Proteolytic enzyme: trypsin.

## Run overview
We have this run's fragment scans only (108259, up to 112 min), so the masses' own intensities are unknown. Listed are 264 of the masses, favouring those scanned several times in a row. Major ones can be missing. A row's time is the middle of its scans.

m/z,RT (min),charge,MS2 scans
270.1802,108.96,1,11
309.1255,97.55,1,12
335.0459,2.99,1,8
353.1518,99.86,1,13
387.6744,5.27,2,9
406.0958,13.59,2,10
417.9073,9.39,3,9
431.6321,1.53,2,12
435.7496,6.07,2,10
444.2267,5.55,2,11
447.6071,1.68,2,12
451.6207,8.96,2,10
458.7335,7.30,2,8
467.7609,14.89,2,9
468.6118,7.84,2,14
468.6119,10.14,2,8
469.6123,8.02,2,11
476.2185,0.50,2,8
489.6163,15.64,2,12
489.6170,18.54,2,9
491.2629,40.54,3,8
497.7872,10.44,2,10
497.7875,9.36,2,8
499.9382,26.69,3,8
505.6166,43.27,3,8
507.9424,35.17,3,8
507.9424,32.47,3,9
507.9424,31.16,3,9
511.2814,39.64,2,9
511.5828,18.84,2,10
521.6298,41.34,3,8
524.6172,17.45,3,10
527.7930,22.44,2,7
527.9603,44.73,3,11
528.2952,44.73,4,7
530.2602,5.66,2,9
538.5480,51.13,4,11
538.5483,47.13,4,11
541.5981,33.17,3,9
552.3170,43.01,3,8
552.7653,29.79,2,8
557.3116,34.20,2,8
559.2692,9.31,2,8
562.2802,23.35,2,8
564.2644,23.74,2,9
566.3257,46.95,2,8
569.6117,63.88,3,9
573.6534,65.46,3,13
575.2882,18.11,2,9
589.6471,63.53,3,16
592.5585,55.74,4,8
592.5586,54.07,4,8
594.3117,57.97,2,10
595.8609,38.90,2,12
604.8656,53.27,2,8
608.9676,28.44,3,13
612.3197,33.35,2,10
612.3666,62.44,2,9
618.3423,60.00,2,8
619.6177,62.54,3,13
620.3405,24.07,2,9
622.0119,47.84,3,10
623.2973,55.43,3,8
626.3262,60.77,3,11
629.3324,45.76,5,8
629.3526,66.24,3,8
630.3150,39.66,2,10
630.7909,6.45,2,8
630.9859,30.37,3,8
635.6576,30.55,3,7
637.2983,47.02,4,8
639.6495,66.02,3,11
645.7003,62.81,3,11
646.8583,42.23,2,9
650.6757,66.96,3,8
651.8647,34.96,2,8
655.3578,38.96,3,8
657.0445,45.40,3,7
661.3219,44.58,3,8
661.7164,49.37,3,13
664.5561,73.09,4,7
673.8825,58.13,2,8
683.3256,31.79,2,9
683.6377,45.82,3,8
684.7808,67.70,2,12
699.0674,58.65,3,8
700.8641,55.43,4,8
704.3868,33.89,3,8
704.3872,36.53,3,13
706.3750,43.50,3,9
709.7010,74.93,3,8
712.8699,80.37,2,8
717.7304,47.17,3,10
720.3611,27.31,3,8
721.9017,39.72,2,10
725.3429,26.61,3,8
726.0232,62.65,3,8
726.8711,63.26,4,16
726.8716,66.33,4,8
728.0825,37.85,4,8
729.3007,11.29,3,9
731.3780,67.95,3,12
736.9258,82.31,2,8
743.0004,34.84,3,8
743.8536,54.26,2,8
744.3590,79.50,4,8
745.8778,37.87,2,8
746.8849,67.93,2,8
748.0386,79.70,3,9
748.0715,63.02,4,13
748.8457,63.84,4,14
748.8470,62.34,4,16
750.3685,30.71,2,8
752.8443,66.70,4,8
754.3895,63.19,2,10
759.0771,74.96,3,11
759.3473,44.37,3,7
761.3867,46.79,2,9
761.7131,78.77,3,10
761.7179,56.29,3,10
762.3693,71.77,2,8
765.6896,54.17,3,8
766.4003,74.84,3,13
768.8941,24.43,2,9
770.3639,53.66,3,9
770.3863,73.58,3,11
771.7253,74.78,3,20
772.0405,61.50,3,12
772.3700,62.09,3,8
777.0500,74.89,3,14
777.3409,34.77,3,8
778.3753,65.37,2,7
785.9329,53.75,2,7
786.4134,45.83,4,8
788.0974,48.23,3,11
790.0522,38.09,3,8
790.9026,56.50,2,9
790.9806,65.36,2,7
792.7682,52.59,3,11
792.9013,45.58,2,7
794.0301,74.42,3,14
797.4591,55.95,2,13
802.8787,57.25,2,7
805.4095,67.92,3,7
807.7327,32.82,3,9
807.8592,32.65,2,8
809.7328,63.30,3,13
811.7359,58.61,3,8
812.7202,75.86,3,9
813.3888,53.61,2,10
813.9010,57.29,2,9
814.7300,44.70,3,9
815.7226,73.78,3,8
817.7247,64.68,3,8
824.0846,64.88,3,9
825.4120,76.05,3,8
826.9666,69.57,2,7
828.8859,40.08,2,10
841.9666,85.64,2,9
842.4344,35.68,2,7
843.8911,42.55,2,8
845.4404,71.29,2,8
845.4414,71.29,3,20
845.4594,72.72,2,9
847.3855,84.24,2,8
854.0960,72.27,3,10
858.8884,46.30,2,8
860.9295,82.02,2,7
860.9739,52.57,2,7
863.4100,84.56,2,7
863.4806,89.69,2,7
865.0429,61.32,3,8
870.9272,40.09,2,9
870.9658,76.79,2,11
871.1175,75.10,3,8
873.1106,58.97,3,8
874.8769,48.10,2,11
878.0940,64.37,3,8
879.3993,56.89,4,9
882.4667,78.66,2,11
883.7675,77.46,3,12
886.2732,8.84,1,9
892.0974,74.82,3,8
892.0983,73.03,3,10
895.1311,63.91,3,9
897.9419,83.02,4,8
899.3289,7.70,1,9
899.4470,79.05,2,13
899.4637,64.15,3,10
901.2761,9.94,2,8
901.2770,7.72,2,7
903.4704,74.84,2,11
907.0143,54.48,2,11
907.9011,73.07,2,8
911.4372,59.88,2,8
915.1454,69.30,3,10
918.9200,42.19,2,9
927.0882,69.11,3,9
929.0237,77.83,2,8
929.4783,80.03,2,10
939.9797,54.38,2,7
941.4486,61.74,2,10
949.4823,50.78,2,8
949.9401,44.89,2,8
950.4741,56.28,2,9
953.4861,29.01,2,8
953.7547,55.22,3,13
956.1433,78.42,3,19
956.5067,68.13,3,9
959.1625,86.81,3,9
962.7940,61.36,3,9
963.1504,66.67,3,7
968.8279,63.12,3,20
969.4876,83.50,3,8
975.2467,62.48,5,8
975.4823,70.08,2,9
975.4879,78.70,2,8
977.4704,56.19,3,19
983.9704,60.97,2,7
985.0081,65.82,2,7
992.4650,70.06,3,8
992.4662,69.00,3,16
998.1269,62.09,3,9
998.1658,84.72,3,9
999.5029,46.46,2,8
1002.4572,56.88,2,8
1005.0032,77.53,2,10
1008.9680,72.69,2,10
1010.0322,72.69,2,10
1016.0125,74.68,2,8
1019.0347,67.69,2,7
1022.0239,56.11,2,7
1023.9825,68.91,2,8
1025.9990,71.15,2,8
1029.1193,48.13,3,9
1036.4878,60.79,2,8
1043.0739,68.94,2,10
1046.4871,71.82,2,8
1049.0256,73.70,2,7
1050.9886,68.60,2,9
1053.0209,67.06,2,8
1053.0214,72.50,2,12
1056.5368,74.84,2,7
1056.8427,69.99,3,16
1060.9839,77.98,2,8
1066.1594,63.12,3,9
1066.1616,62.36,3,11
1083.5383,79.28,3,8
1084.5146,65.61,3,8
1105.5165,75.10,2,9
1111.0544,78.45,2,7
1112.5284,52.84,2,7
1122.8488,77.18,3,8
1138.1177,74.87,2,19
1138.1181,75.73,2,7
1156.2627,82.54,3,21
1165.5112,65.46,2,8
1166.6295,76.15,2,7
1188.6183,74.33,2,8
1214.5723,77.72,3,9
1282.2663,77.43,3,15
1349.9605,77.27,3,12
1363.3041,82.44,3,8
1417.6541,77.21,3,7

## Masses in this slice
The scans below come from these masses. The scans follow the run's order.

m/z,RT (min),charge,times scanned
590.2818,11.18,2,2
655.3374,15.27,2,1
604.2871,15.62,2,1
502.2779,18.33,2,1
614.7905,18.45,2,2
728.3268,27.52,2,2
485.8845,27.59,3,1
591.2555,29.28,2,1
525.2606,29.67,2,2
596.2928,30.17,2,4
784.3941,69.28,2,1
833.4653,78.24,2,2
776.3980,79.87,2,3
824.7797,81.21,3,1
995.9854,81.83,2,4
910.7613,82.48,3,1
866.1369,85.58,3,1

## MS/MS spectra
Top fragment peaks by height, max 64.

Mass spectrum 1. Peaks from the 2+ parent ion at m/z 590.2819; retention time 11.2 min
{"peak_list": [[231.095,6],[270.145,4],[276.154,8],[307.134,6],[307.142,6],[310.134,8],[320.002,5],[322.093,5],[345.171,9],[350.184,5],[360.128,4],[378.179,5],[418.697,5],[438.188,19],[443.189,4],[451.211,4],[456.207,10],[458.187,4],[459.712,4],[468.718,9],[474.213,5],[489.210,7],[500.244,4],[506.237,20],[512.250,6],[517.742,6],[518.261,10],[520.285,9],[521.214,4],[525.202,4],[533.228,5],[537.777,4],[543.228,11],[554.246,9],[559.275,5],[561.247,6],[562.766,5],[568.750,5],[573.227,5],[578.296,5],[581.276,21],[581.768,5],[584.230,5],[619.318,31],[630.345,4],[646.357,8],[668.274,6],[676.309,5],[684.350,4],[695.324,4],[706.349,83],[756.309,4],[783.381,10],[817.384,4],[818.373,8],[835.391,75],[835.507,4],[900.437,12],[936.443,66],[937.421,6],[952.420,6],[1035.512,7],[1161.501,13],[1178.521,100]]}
Potential peptides:
  GSVTESIQAC(cam)K - 0.50
  GSVTESLQAC(cam)K - 0.50
The I/L forms fit the peaks equally well.
Matched peaks (first sequence): TE internal = 231.095 | y2 = 307.142 | b4 = 345.171 | QAC(cam) internal = 360.128 | y3 = 378.179 | b5-18 = 456.207 | y8-18^2 = 459.712 | y8^2 = 468.718 | b5 = 474.213 | y4-17 = 489.210 | y4 = 506.237 | y9^2 = 518.261 | b6-18 = 543.228 | b6 = 561.247 | prec-18^2 = 581.276 | prec-17^2 = 581.768 | y5 = 619.318 | y6 = 706.349 | y7-18 = 817.384 | y7-17 = 818.373 | y7 = 835.391 | y8 = 936.443 | y9 = 1035.512

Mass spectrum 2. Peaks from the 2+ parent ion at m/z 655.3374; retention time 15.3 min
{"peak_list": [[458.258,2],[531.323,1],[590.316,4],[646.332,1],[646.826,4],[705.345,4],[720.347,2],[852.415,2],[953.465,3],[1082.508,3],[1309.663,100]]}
Potential peptides:
  KVETFDGSISAR - 0.90
Matched peaks: b4 = 458.258 | y6 = 590.316 | prec-18^2 = 646.332 | prec-17^2 = 646.826 | y7 = 705.345 | b6 = 720.347 | y8 = 852.415 | y9 = 953.465 | y10 = 1082.508 | prec = 1309.663

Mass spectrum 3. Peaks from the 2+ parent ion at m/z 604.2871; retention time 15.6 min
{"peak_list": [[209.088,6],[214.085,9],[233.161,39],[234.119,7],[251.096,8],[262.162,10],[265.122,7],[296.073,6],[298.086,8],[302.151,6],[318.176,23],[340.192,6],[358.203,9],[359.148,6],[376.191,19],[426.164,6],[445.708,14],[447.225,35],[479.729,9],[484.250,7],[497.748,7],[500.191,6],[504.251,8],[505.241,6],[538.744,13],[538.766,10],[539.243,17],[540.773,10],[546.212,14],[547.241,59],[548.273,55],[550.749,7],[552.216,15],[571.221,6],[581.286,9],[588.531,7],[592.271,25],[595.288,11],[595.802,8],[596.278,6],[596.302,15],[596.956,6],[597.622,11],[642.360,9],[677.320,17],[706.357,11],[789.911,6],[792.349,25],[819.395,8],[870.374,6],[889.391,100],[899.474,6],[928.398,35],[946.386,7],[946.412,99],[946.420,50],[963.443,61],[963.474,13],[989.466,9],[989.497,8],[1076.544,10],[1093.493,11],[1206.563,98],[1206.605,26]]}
Potential peptides:
  MLGSNISM(ox)PNK - 0.95
Matched peaks: b3 = 302.151 | y3 = 358.203 | y4 = 505.241 | y10^2 = 538.766 | y5 = 592.271 | prec-18^2 = 595.288 | y7 = 819.395 | y8-17 = 889.391 | y9-17 = 946.420 | y9 = 963.443 | y10 = 1076.544
Probably co-isolated: IFGPDETASNR, 2+, precursor 603.79. Ions: b3 = 318.176 | y3 = 376.191 | y4 = 447.225 | y5 = 548.273 | y9 = 946.412

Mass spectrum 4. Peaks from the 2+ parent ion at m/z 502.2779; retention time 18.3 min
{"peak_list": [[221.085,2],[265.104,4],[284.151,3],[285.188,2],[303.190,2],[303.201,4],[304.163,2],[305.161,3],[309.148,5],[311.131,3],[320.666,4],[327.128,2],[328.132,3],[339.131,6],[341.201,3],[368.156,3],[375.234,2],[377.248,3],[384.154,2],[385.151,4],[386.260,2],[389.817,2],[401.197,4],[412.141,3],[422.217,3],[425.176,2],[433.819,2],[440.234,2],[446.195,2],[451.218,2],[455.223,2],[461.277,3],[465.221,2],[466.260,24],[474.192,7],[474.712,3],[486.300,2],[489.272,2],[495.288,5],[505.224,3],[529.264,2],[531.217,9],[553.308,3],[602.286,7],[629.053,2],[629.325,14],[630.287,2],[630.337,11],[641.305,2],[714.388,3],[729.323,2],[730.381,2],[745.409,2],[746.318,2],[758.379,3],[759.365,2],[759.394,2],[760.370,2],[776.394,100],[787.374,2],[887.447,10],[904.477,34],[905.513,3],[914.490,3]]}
Potential peptides:
  VKFYYGVK - 0.99
Matched peaks: y3-18 = 285.188 | y3 = 303.201 | YY internal = 327.128 | b3 = 375.234 | YYG internal = 384.154 | y4 = 466.260 | FYYG internal = 531.217 | y5 = 629.325 | a6 = 730.381 | b6 = 758.379 | y6-17 = 759.365 | y6 = 776.394 | y7-17 = 887.447 | y7 = 904.477

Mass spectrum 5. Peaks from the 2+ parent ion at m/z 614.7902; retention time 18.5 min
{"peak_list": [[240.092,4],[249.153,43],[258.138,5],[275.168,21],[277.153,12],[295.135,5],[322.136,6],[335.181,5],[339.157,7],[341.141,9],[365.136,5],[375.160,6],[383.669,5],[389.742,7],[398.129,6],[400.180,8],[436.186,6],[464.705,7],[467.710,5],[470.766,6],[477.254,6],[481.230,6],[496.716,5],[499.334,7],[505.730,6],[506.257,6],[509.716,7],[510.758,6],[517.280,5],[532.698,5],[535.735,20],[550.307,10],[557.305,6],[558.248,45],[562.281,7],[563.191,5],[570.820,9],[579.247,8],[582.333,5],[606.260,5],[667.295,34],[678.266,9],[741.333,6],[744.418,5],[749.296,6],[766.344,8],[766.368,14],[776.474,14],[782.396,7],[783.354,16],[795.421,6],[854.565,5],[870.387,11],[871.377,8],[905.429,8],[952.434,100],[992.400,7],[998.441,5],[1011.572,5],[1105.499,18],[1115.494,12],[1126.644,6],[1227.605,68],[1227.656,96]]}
Potential peptides:
  IYGEVNDYAGK - 0.99
Matched peaks: a2 = 249.153 | y3-17 = 258.138 | y3 = 275.168 | b2 = 277.153 | GEVN internal = 400.180 | y9-18^2 = 467.710 | y10^2 = 558.248 | b5 = 562.281 | y6 = 667.295 | y7 = 766.368 | y9 = 952.434 | y10 = 1115.494

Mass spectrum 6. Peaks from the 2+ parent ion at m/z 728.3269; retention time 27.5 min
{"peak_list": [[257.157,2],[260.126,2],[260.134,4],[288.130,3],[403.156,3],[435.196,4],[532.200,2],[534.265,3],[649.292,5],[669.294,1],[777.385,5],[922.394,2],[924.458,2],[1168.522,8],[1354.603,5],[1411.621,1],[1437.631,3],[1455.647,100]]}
Potential peptides:
  TWDEFKDVC(cam)QK - 0.99
Matched peaks: y2-18 = 257.157 | a2 = 260.134 | b2 = 288.130 | b3 = 403.156 | y3 = 435.196 | b4 = 532.200 | y4 = 534.265 | y5 = 649.292 | y10-17^2 = 669.294 | y6 = 777.385 | b7 = 922.394 | y7 = 924.458 | y9 = 1168.522 | y10 = 1354.603 | prec = 1455.647

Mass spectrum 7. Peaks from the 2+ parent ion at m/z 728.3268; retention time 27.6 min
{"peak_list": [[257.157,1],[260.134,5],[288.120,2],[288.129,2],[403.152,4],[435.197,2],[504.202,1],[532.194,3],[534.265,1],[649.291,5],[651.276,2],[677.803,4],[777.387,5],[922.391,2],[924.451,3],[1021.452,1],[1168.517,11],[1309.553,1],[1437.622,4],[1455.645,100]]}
Same precursor as scan 6 and at about the same time. Shared peaks include that scan's b4, b7, y3, y4, y5, y6, y7 and y9.
Potential peptides:
  TWDEFKDVC(cam)QK - 0.99
Matched peaks: y2-18 = 257.157 | a2 = 260.134 | b2 = 288.129 | b3 = 403.152 | y3 = 435.197 | a4 = 504.202 | b4 = 532.194 | y4 = 534.265 | y5 = 649.291 | y10^2 = 677.803 | y6 = 777.387 | b7 = 922.391 | y7 = 924.451 | b8 = 1021.452 | y9 = 1168.517 | b10 = 1309.553 | prec = 1455.645

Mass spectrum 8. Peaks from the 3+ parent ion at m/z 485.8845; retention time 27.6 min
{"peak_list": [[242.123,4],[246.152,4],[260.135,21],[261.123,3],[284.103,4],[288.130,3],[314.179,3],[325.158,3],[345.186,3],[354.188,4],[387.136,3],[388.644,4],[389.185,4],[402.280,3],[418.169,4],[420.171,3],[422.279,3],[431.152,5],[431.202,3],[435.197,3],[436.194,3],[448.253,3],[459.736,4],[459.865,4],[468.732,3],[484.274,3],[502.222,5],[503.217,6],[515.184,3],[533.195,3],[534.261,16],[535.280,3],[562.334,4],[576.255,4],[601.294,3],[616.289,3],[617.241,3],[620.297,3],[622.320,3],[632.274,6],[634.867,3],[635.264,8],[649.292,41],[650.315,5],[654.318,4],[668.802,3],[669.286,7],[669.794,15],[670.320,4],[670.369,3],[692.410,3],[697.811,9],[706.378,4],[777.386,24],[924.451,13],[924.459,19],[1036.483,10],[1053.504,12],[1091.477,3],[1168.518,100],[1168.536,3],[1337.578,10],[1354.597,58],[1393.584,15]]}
Same neutral mass as scan 7, at another charge and at about the same time. Recurring here: that scan's b2, y3, y4, y5, y6, y7 and y9.
Potential peptides:
  TWDEFKDVC(cam)QK - 0.99
Matched peaks: a2 = 260.135 | b2 = 288.130 | y5^2 = 325.158 | y3-17 = 418.169 | WDE internal = 431.152 | y3 = 435.197 | b8-18^2 = 502.222 | y4 = 534.261 | y9-17^2 = 576.255 | y5-17 = 632.274 | y5 = 649.292 | y10-18^2 = 668.802 | y10-17^2 = 669.286 | y6 = 777.386 | y7 = 924.459 | y8-17 = 1036.483 | y8 = 1053.504 | y9 = 1168.536 | y10-17 = 1337.578 | y10 = 1354.597

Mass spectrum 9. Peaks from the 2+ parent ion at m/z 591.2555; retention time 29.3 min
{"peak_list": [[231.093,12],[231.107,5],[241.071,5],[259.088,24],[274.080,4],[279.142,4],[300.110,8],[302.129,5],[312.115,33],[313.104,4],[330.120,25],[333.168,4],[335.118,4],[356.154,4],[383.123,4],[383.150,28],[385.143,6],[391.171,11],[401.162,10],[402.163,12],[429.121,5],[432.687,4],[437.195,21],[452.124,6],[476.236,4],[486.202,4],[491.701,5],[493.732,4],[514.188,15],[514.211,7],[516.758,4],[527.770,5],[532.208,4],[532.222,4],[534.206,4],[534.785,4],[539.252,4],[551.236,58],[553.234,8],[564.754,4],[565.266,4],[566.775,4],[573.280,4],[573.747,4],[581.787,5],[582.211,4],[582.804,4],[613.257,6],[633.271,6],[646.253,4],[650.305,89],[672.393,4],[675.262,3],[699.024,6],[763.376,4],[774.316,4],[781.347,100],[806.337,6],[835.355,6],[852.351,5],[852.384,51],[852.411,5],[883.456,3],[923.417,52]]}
Potential peptides:
  EEAAMVNMMR - 0.99
Matched peaks: a2 = 231.093 | b2 = 259.088 | a3 = 302.129 | b3-18 = 312.115 | b3 = 330.120 | b4-18 = 383.150 | y6^2 = 391.171 | b4 = 401.162 | y3 = 437.195 | b5-18 = 514.188 | b5 = 532.208 | y4-17 = 534.206 | y4 = 551.236 | b6-18 = 613.257 | y5-17 = 633.271 | y5 = 650.305 | y6 = 781.347 | y7-17 = 835.355 | y7 = 852.384 | y8 = 923.417

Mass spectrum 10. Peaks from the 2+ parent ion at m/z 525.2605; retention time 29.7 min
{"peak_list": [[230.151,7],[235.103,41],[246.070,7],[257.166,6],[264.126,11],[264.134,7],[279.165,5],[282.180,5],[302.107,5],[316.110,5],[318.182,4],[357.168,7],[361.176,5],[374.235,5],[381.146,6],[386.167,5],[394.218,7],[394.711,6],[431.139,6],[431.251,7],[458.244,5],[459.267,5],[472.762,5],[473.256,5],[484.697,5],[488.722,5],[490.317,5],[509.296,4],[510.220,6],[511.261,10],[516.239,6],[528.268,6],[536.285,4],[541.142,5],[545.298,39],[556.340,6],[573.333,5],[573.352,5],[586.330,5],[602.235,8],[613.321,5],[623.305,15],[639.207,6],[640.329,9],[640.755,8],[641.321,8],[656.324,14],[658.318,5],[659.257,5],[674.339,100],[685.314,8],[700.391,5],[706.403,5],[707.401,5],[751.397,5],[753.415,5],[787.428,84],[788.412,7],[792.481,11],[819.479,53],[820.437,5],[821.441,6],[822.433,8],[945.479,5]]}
Potential peptides:
  DFLENGNIK - 0.75
Matched peaks: a2 = 235.103 | y3 = 374.235 | y7^2 = 394.218 | y4 = 431.251 | y5-17 = 528.268 | y5 = 545.298 | b5-17 = 602.235 | y6-18 = 656.324 | b6-17 = 659.257 | y6 = 674.339 | y7 = 787.428

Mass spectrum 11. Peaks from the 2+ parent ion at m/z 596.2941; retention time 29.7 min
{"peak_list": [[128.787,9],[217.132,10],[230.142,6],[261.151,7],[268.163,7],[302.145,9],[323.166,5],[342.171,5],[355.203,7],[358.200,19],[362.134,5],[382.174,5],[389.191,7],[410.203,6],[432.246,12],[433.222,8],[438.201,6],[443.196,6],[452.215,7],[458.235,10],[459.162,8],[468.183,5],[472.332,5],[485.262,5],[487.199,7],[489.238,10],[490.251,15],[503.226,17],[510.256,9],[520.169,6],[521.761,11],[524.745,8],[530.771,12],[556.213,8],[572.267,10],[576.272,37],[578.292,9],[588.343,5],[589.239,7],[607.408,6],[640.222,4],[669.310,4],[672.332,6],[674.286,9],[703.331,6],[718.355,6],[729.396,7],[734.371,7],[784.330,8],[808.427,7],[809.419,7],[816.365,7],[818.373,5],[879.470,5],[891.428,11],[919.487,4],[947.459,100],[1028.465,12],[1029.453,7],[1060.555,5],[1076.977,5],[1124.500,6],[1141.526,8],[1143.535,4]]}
Compared with scan 3, the neutral mass is about 15.99 Da lighter. The peaks in common include scan 3's y3. Shifted by that mass, divided by the ion's charge: that scan's y5 to 576.272, y9 to 947.459, y10 to 1060.555, y10^2 to 530.771.
Potential peptides:
  MLGSNISMPNK - 0.99
Matched peaks: a2 = 217.132 | y2 = 261.151 | y3 = 358.200 | b4 = 389.191 | y4 = 489.238 | b5 = 503.226 | y10-18^2 = 521.761 | y10^2 = 530.771 | y5 = 576.272 | y6-17 = 672.332 | b7 = 703.331 | b8-18 = 816.365 | y9 = 947.459 | b10-17 = 1028.465 | y10 = 1060.555

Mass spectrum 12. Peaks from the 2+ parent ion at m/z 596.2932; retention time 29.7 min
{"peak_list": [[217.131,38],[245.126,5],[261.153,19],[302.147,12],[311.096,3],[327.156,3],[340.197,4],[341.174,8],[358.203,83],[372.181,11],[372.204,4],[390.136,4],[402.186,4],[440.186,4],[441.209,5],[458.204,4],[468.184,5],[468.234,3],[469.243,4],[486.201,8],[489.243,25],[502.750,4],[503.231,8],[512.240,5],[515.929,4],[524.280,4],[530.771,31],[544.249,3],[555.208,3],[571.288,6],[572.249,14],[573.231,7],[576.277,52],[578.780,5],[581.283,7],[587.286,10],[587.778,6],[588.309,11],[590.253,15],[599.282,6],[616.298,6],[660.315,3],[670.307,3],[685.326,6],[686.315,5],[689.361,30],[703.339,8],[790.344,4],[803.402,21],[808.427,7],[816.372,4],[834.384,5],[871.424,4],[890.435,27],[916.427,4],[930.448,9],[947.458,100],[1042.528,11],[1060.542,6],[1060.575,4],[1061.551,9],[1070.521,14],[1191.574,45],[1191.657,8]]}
The same precursor as scan 11 and at about the same time. The peaks in common include scan 11's b7, y2, y3, y4, y5, y9, y10 and y10^2.
Potential peptides:
  MLGSNISMPNK - 0.99
Matched peaks: a2 = 217.131 | b2 = 245.126 | y2 = 261.153 | b3 = 302.147 | y3-18 = 340.197 | y3-17 = 341.174 | y3 = 358.203 | b5-17 = 486.201 | y4 = 489.243 | b5 = 503.231 | y10^2 = 530.771 | y5 = 576.277 | prec-18^2 = 587.286 | prec-17^2 = 587.778 | a6 = 588.309 | b6-17 = 599.282 | b6 = 616.298 | b7-18 = 685.326 | b7-17 = 686.315 | y6 = 689.361 | b7 = 703.339 | y7 = 803.402 | b8-18 = 816.372 | b8 = 834.384 | y8 = 890.435 | y9-17 = 930.448 | y9 = 947.458 | y10-18 = 1042.528 | y10 = 1060.542 | prec = 1191.574

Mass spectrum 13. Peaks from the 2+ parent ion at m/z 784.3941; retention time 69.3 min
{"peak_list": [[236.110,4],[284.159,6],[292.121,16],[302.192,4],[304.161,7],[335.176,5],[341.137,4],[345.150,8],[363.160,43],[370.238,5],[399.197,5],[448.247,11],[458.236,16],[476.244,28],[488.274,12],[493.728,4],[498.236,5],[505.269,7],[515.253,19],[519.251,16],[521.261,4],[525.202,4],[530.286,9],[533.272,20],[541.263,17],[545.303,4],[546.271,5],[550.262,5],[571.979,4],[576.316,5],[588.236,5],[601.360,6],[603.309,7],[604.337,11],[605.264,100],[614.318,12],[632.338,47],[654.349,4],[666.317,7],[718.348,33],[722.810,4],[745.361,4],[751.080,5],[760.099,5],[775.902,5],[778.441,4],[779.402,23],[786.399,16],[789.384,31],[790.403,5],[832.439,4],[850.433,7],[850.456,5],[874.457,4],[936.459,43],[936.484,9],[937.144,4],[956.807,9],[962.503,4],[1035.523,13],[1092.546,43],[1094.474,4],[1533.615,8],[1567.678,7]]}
Potential peptides:
  SFGAIGVFAIPEM(ox)GR - 0.99
Matched peaks: GVF internal = 304.161 | b4-18 = 345.150 | b4 = 363.160 | b5-18 = 458.236 | b5 = 476.244 | b6-18 = 515.253 | b6 = 533.272 | y5-17 = 588.236 | y11^2 = 603.309 | a7 = 604.337 | y5 = 605.264 | b7-18 = 614.318 | b7 = 632.338 | y6-64 = 654.349 | y6 = 718.348 | prec-17^2 = 775.902 | b8 = 779.402 | y7 = 789.384 | b9-18 = 832.439 | b9 = 850.456 | y8 = 936.459 | y9 = 1035.523 | y10 = 1092.546

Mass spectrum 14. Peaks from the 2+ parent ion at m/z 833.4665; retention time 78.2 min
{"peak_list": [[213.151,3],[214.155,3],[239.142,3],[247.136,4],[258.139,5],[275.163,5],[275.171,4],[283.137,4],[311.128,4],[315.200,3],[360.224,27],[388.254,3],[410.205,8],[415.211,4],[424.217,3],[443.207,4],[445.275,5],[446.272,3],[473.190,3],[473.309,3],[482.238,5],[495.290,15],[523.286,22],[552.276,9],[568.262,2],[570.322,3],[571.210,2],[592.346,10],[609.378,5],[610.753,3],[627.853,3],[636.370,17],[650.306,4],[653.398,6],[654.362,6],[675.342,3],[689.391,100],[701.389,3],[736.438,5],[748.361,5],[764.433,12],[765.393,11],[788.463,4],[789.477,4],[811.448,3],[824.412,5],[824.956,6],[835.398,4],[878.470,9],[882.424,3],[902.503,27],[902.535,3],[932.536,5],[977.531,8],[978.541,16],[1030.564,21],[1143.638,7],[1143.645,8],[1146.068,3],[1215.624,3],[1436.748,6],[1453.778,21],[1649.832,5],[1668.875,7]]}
Potential peptides:
  IVFYLQNVPFGIQK - 0.99
Matched peaks: y2-17 = 258.139 | y2 = 275.171 | b3 = 360.224 | y3 = 388.254 | VFY internal = 410.205 | y4 = 445.275 | a4 = 495.290 | b4 = 523.286 | FYLQ internal = 552.276 | y5 = 592.346 | b5 = 636.370 | y6 = 689.391 | a6 = 736.438 | b6 = 764.433 | y7 = 788.463 | prec-17^2 = 824.956 | b7 = 878.470 | y8 = 902.503 | b8 = 977.531 | y9 = 1030.564 | y10 = 1143.645 | y12-17 = 1436.748 | y12 = 1453.778

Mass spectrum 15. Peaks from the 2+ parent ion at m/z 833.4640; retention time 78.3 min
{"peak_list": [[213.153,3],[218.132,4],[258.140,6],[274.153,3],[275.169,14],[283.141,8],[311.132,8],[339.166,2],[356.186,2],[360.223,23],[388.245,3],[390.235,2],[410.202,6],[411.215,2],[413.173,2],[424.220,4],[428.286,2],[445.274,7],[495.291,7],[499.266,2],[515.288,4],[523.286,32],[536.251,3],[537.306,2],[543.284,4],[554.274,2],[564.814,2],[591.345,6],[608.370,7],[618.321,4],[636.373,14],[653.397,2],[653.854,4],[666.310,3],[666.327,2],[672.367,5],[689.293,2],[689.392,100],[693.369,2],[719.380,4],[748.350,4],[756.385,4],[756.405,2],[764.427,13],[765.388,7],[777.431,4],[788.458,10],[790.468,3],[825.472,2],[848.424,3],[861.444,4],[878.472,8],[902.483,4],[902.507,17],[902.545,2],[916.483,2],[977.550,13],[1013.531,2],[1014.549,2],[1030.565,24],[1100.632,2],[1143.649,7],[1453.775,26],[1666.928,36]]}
Same precursor as scan 14 and at about the same time. The peaks in common include that scan's y3, y4, y6, y7, y8, y9, y10 and y12.
Potential peptides:
  IVFYLQNVPFGIQK - 0.99
Matched peaks: y2-17 = 258.140 | y2 = 275.169 | b3 = 360.223 | y3 = 388.245 | VFY internal = 410.202 | FYL internal = 424.220 | y4 = 445.274 | a4 = 495.291 | b4 = 523.286 | b5 = 636.373 | y11^2 = 653.854 | y6-17 = 672.367 | y6 = 689.392 | b6 = 764.427 | y7 = 788.458 | b7-17 = 861.444 | b7 = 878.472 | y8 = 902.507 | b8 = 977.550 | y9-17 = 1013.531 | y9 = 1030.565 | y10 = 1143.649 | y12 = 1453.775

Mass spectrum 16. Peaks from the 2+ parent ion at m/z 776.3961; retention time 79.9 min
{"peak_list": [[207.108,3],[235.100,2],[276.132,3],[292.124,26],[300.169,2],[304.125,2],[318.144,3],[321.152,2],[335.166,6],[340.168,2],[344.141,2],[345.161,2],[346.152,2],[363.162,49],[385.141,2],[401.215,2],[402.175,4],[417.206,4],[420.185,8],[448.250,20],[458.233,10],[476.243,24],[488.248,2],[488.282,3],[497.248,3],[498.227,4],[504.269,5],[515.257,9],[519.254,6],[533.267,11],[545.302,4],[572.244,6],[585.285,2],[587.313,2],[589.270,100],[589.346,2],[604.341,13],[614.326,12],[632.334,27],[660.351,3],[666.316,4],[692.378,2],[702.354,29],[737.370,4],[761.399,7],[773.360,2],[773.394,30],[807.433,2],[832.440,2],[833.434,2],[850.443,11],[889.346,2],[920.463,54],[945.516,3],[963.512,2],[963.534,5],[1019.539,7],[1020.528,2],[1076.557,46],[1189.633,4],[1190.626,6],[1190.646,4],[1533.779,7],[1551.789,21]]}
Against scan 13, this peptide measures about 16.00 Da lighter. Recurring here: scan 13's b4, b5, b6, b7 and b9. Moved by the same mass: scan 13's y5 to 589.270, y6 to 702.354, y7 to 773.394, y8 to 920.463, y9 to 1019.539.
Potential peptides:
  SFGAIGVFAIPEMGR - 0.99
Matched peaks: a2 = 207.108 | FGA internal = 276.132 | b3 = 292.124 | b4-18 = 345.161 | y3-17 = 346.152 | b4 = 363.162 | a5 = 448.250 | b5-18 = 458.233 | b5 = 476.243 | b6-18 = 515.257 | b6 = 533.267 | y5-17 = 572.244 | y5 = 589.270 | a7 = 604.341 | b7-18 = 614.326 | b7 = 632.334 | y6 = 702.354 | b8-18 = 761.399 | y7 = 773.394 | b9-18 = 832.440 | b9 = 850.443 | y8 = 920.463 | b10-18 = 945.516 | b10 = 963.534 | y9 = 1019.539 | y10 = 1076.557 | b12 = 1189.633 | b12 M+1 = 1190.646 | prec = 1551.789

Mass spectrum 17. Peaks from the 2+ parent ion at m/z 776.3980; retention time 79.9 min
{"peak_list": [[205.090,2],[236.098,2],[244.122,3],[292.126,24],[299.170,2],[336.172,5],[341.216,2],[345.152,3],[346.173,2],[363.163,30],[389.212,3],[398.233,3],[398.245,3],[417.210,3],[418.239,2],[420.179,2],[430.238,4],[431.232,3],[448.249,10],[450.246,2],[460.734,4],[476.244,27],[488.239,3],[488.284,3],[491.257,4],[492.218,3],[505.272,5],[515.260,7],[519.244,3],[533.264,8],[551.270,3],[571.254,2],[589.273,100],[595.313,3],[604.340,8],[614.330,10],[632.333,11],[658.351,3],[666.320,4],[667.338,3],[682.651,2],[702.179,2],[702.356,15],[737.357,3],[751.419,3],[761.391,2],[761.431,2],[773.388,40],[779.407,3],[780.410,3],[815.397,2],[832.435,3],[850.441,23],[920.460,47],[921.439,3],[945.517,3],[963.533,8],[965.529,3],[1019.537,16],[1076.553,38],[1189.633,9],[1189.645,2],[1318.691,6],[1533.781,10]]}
The same precursor as scan 16 and at about the same time. The peaks in common include scan 16's b10, b12, y5, y6, y7, y8, y9 and y10.
Potential peptides:
  SFGAIGVFAIPEMGR - 0.99
Matched peaks: b3 = 292.126 | GAIG internal = 299.170 | AIGV internal = 341.216 | b4-18 = 345.152 | b4 = 363.163 | y8^2 = 460.734 | b5 = 476.244 | y4 = 492.218 | a6 = 505.272 | b6-18 = 515.260 | b6 = 533.264 | y5-18 = 571.254 | y5 = 589.273 | y11^2 = 595.313 | a7 = 604.340 | b7-18 = 614.330 | b7 = 632.333 | y6 = 702.356 | b8-18 = 761.391 | y7 = 773.388 | b8 = 779.407 | b9-18 = 832.435 | b9 = 850.441 | y8 = 920.460 | b10-18 = 945.517 | b10 = 963.533 | y9 = 1019.537 | y10 = 1076.553 | b12 = 1189.633 | y11 = 1189.645

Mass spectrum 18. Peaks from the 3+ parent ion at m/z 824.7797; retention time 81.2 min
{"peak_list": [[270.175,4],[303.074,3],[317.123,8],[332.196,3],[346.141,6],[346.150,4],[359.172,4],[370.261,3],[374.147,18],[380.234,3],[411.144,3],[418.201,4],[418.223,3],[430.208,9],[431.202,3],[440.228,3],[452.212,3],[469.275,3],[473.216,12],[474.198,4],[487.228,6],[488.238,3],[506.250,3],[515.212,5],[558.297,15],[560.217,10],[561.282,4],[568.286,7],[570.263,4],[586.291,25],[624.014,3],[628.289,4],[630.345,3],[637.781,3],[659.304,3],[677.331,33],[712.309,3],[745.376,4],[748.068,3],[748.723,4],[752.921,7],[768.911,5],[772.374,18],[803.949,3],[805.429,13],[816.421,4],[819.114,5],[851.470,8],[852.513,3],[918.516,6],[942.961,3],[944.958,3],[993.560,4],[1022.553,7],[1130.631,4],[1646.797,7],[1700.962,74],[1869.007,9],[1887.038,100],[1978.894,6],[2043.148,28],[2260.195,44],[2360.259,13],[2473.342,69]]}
Potential peptides:
  IVGC(cam)GVWPVTVATTLLKPGGYQR - 0.90
Matched peaks: b3 = 270.175 | VGC(cam)G internal = 374.147 | b4 = 430.208 | GVWP internal = 440.228 | b5 = 487.228 | b6-18 = 568.286 | b6 = 586.291 | y6 = 677.331 | y14^2 = 752.921 | b7 = 772.374 | y7 = 805.429 | prec-17^3 = 819.114 | y8 = 918.516 | y18^2 = 993.560 | y16 = 1700.962 | y17-18 = 1869.007 | y17 = 1887.038 | y19 = 2043.148 | y21 = 2260.195

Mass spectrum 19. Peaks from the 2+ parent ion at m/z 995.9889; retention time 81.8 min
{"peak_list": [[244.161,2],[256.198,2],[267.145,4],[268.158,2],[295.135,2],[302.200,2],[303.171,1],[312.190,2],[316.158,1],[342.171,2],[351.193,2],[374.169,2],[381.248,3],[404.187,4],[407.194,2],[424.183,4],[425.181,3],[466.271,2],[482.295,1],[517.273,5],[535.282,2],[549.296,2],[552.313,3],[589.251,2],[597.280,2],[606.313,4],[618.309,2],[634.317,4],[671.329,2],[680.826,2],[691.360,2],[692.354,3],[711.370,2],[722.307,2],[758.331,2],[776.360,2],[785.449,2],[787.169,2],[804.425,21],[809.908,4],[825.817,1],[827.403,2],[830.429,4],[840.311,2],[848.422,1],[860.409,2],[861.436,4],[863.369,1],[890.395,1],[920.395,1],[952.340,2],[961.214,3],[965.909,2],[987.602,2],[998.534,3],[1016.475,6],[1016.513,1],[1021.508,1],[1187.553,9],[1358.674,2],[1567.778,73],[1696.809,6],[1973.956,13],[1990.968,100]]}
Potential peptides:
  FFEPLGIGNPDWTLC(cam)PK - 0.99
Matched peaks: y2 = 244.161 | a2 = 267.145 | b2 = 295.135 | GIGN internal = 342.171 | FEP internal = 374.169 | PLGI internal = 381.248 | y3 = 404.187 | b3 = 424.183 | y4 = 517.273 | y5 = 618.309 | b5 = 634.317 | b7 = 804.425 | b8 = 861.436 | y8 = 1016.475 | b11 = 1187.553 | y14 = 1567.778 | y15 = 1696.809

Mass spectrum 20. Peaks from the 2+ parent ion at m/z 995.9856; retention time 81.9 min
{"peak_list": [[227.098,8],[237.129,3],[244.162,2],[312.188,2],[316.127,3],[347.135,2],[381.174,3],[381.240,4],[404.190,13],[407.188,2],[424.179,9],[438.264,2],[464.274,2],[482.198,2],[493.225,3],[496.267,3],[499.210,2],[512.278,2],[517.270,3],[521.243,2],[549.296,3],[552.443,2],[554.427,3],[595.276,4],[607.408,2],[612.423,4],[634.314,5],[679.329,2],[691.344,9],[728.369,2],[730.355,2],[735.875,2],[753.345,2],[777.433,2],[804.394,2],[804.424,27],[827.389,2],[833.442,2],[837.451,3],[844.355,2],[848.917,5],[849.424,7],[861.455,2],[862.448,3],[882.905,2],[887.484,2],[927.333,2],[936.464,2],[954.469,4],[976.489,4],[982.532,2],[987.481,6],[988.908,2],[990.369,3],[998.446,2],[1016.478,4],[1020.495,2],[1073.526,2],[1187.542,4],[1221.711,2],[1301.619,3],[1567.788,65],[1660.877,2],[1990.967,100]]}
The same precursor as scan 19 and at about the same time. Shared peaks include scan 19's b5, b7, b8, y2, y3, y4, y8 and y14.
Potential peptides:
  FFEPLGIGNPDWTLC(cam)PK - 0.99
Matched peaks: y2 = 244.162 | y3 = 404.190 | b3 = 424.179 | y4 = 517.270 | b4 = 521.243 | b5 = 634.314 | y12^2 = 679.329 | b6 = 691.344 | y13^2 = 735.875 | y6 = 804.394 | b7 = 804.424 | y15^2 = 848.917 | y15^2 M+1 = 849.424 | b8 = 861.455 | prec-17^2 = 987.481 | y8 = 1016.478 | y10 = 1187.542 | y14 = 1567.788 | prec = 1990.967

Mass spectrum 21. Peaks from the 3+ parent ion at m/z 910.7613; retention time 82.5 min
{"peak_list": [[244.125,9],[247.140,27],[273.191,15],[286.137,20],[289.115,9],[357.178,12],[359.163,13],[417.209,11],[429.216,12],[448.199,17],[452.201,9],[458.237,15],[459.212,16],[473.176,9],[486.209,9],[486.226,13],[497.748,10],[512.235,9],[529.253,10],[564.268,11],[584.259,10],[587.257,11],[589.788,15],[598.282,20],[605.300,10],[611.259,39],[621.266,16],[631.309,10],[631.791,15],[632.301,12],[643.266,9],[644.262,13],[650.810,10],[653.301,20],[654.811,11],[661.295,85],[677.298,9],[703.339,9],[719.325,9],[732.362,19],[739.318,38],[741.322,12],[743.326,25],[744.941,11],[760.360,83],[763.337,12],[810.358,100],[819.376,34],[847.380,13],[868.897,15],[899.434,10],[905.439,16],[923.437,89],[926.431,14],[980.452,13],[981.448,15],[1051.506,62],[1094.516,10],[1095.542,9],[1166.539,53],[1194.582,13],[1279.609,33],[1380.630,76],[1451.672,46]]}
Potential peptides:
  VFGGNDAVYGLTEGAIDGAIAQYGEDK - 0.99
Matched peaks: y2-18 = 244.125 | b2 = 247.140 | DAV internal = 286.137 | y4 = 448.199 | y9^2 = 497.748 | y5 = 611.259 | y12-18^2 = 631.309 | y12-17^2 = 631.791 | b7-17 = 644.262 | b7 = 661.295 | a8 = 732.362 | y6 = 739.318 | b8-17 = 743.326 | b8 = 760.360 | y7 = 810.358 | y16^2 = 819.376 | y8-18 = 905.439 | b9 = 923.437 | b10 = 980.452 | b10 M+1 = 981.448 | y10 = 1051.506 | y11 = 1166.539 | b12 = 1194.582 | y12 = 1279.609 | b14 = 1380.630 | b15 = 1451.672

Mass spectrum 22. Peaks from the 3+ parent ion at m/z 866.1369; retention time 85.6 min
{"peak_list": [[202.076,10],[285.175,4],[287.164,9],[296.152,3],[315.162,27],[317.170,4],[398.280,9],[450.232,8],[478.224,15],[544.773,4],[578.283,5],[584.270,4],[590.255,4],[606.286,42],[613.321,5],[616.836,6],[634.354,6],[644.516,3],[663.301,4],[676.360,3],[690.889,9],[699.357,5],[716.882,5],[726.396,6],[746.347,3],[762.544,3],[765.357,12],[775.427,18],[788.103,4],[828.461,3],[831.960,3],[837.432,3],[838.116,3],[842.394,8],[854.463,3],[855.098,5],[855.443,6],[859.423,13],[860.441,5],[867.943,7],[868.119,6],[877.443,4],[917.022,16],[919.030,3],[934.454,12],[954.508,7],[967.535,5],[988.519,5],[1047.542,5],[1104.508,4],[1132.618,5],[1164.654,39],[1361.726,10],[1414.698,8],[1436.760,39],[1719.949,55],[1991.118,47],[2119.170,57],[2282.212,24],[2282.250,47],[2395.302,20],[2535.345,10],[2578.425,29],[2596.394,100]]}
Potential peptides:
  SNIYQGTLGLIGNTPLVELTHVEK - 0.99
Matched peaks: a3 = 287.164 | b3 = 315.162 | a4 = 450.232 | b4 = 478.224 | b5 = 606.286 | y5 = 613.321 | b6 = 663.301 | y6 = 726.396 | b7-18 = 746.347 | y14^2 = 775.427 | y15^2 = 831.960 | y7-18 = 837.432 | y7 = 855.443 | b8-18 = 859.423 | prec-17^3 = 860.441 | b8 = 877.443 | y17^2 = 917.022 | b9 = 934.454 | y8 = 954.508 | y18^2 = 967.535 | b10 = 1047.542 | y21-18^2 = 1132.618 | y10 = 1164.654 | y12-18 = 1361.726 | b14-18 = 1414.698 | y13 = 1436.760 | y16 = 1719.949 | y19 = 1991.118 | y20 = 2119.170 | y21 = 2282.250 | y22 = 2395.302

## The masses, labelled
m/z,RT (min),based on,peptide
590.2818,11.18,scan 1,GSVTESIQAC(cam)K (I or L uncertain)
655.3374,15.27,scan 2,KVETFDGSISAR
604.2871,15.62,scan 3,MLGSNISM(ox)PNK
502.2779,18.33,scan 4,VKFYYGVK
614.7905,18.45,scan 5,IYGEVNDYAGK
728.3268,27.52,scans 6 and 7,TWDEFKDVC(cam)QK
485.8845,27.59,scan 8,TWDEFKDVC(cam)QK
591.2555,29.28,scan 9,EEAAMVNMMR
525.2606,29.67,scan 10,DFLENGNIK (uncertain)
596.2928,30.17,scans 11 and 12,MLGSNISMPNK
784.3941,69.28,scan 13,SFGAIGVFAIPEM(ox)GR
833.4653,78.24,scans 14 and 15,IVFYLQNVPFGIQK
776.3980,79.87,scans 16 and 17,SFGAIGVFAIPEMGR
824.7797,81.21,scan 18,IVGC(cam)GVWPVTVATTLLKPGGYQR
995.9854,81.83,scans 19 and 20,FFEPLGIGNPDWTLC(cam)PK
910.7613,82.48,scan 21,VFGGNDAVYGLTEGAIDGAIAQYGEDK
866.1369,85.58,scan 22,SNIYQGTLGLIGNTPLVELTHVEK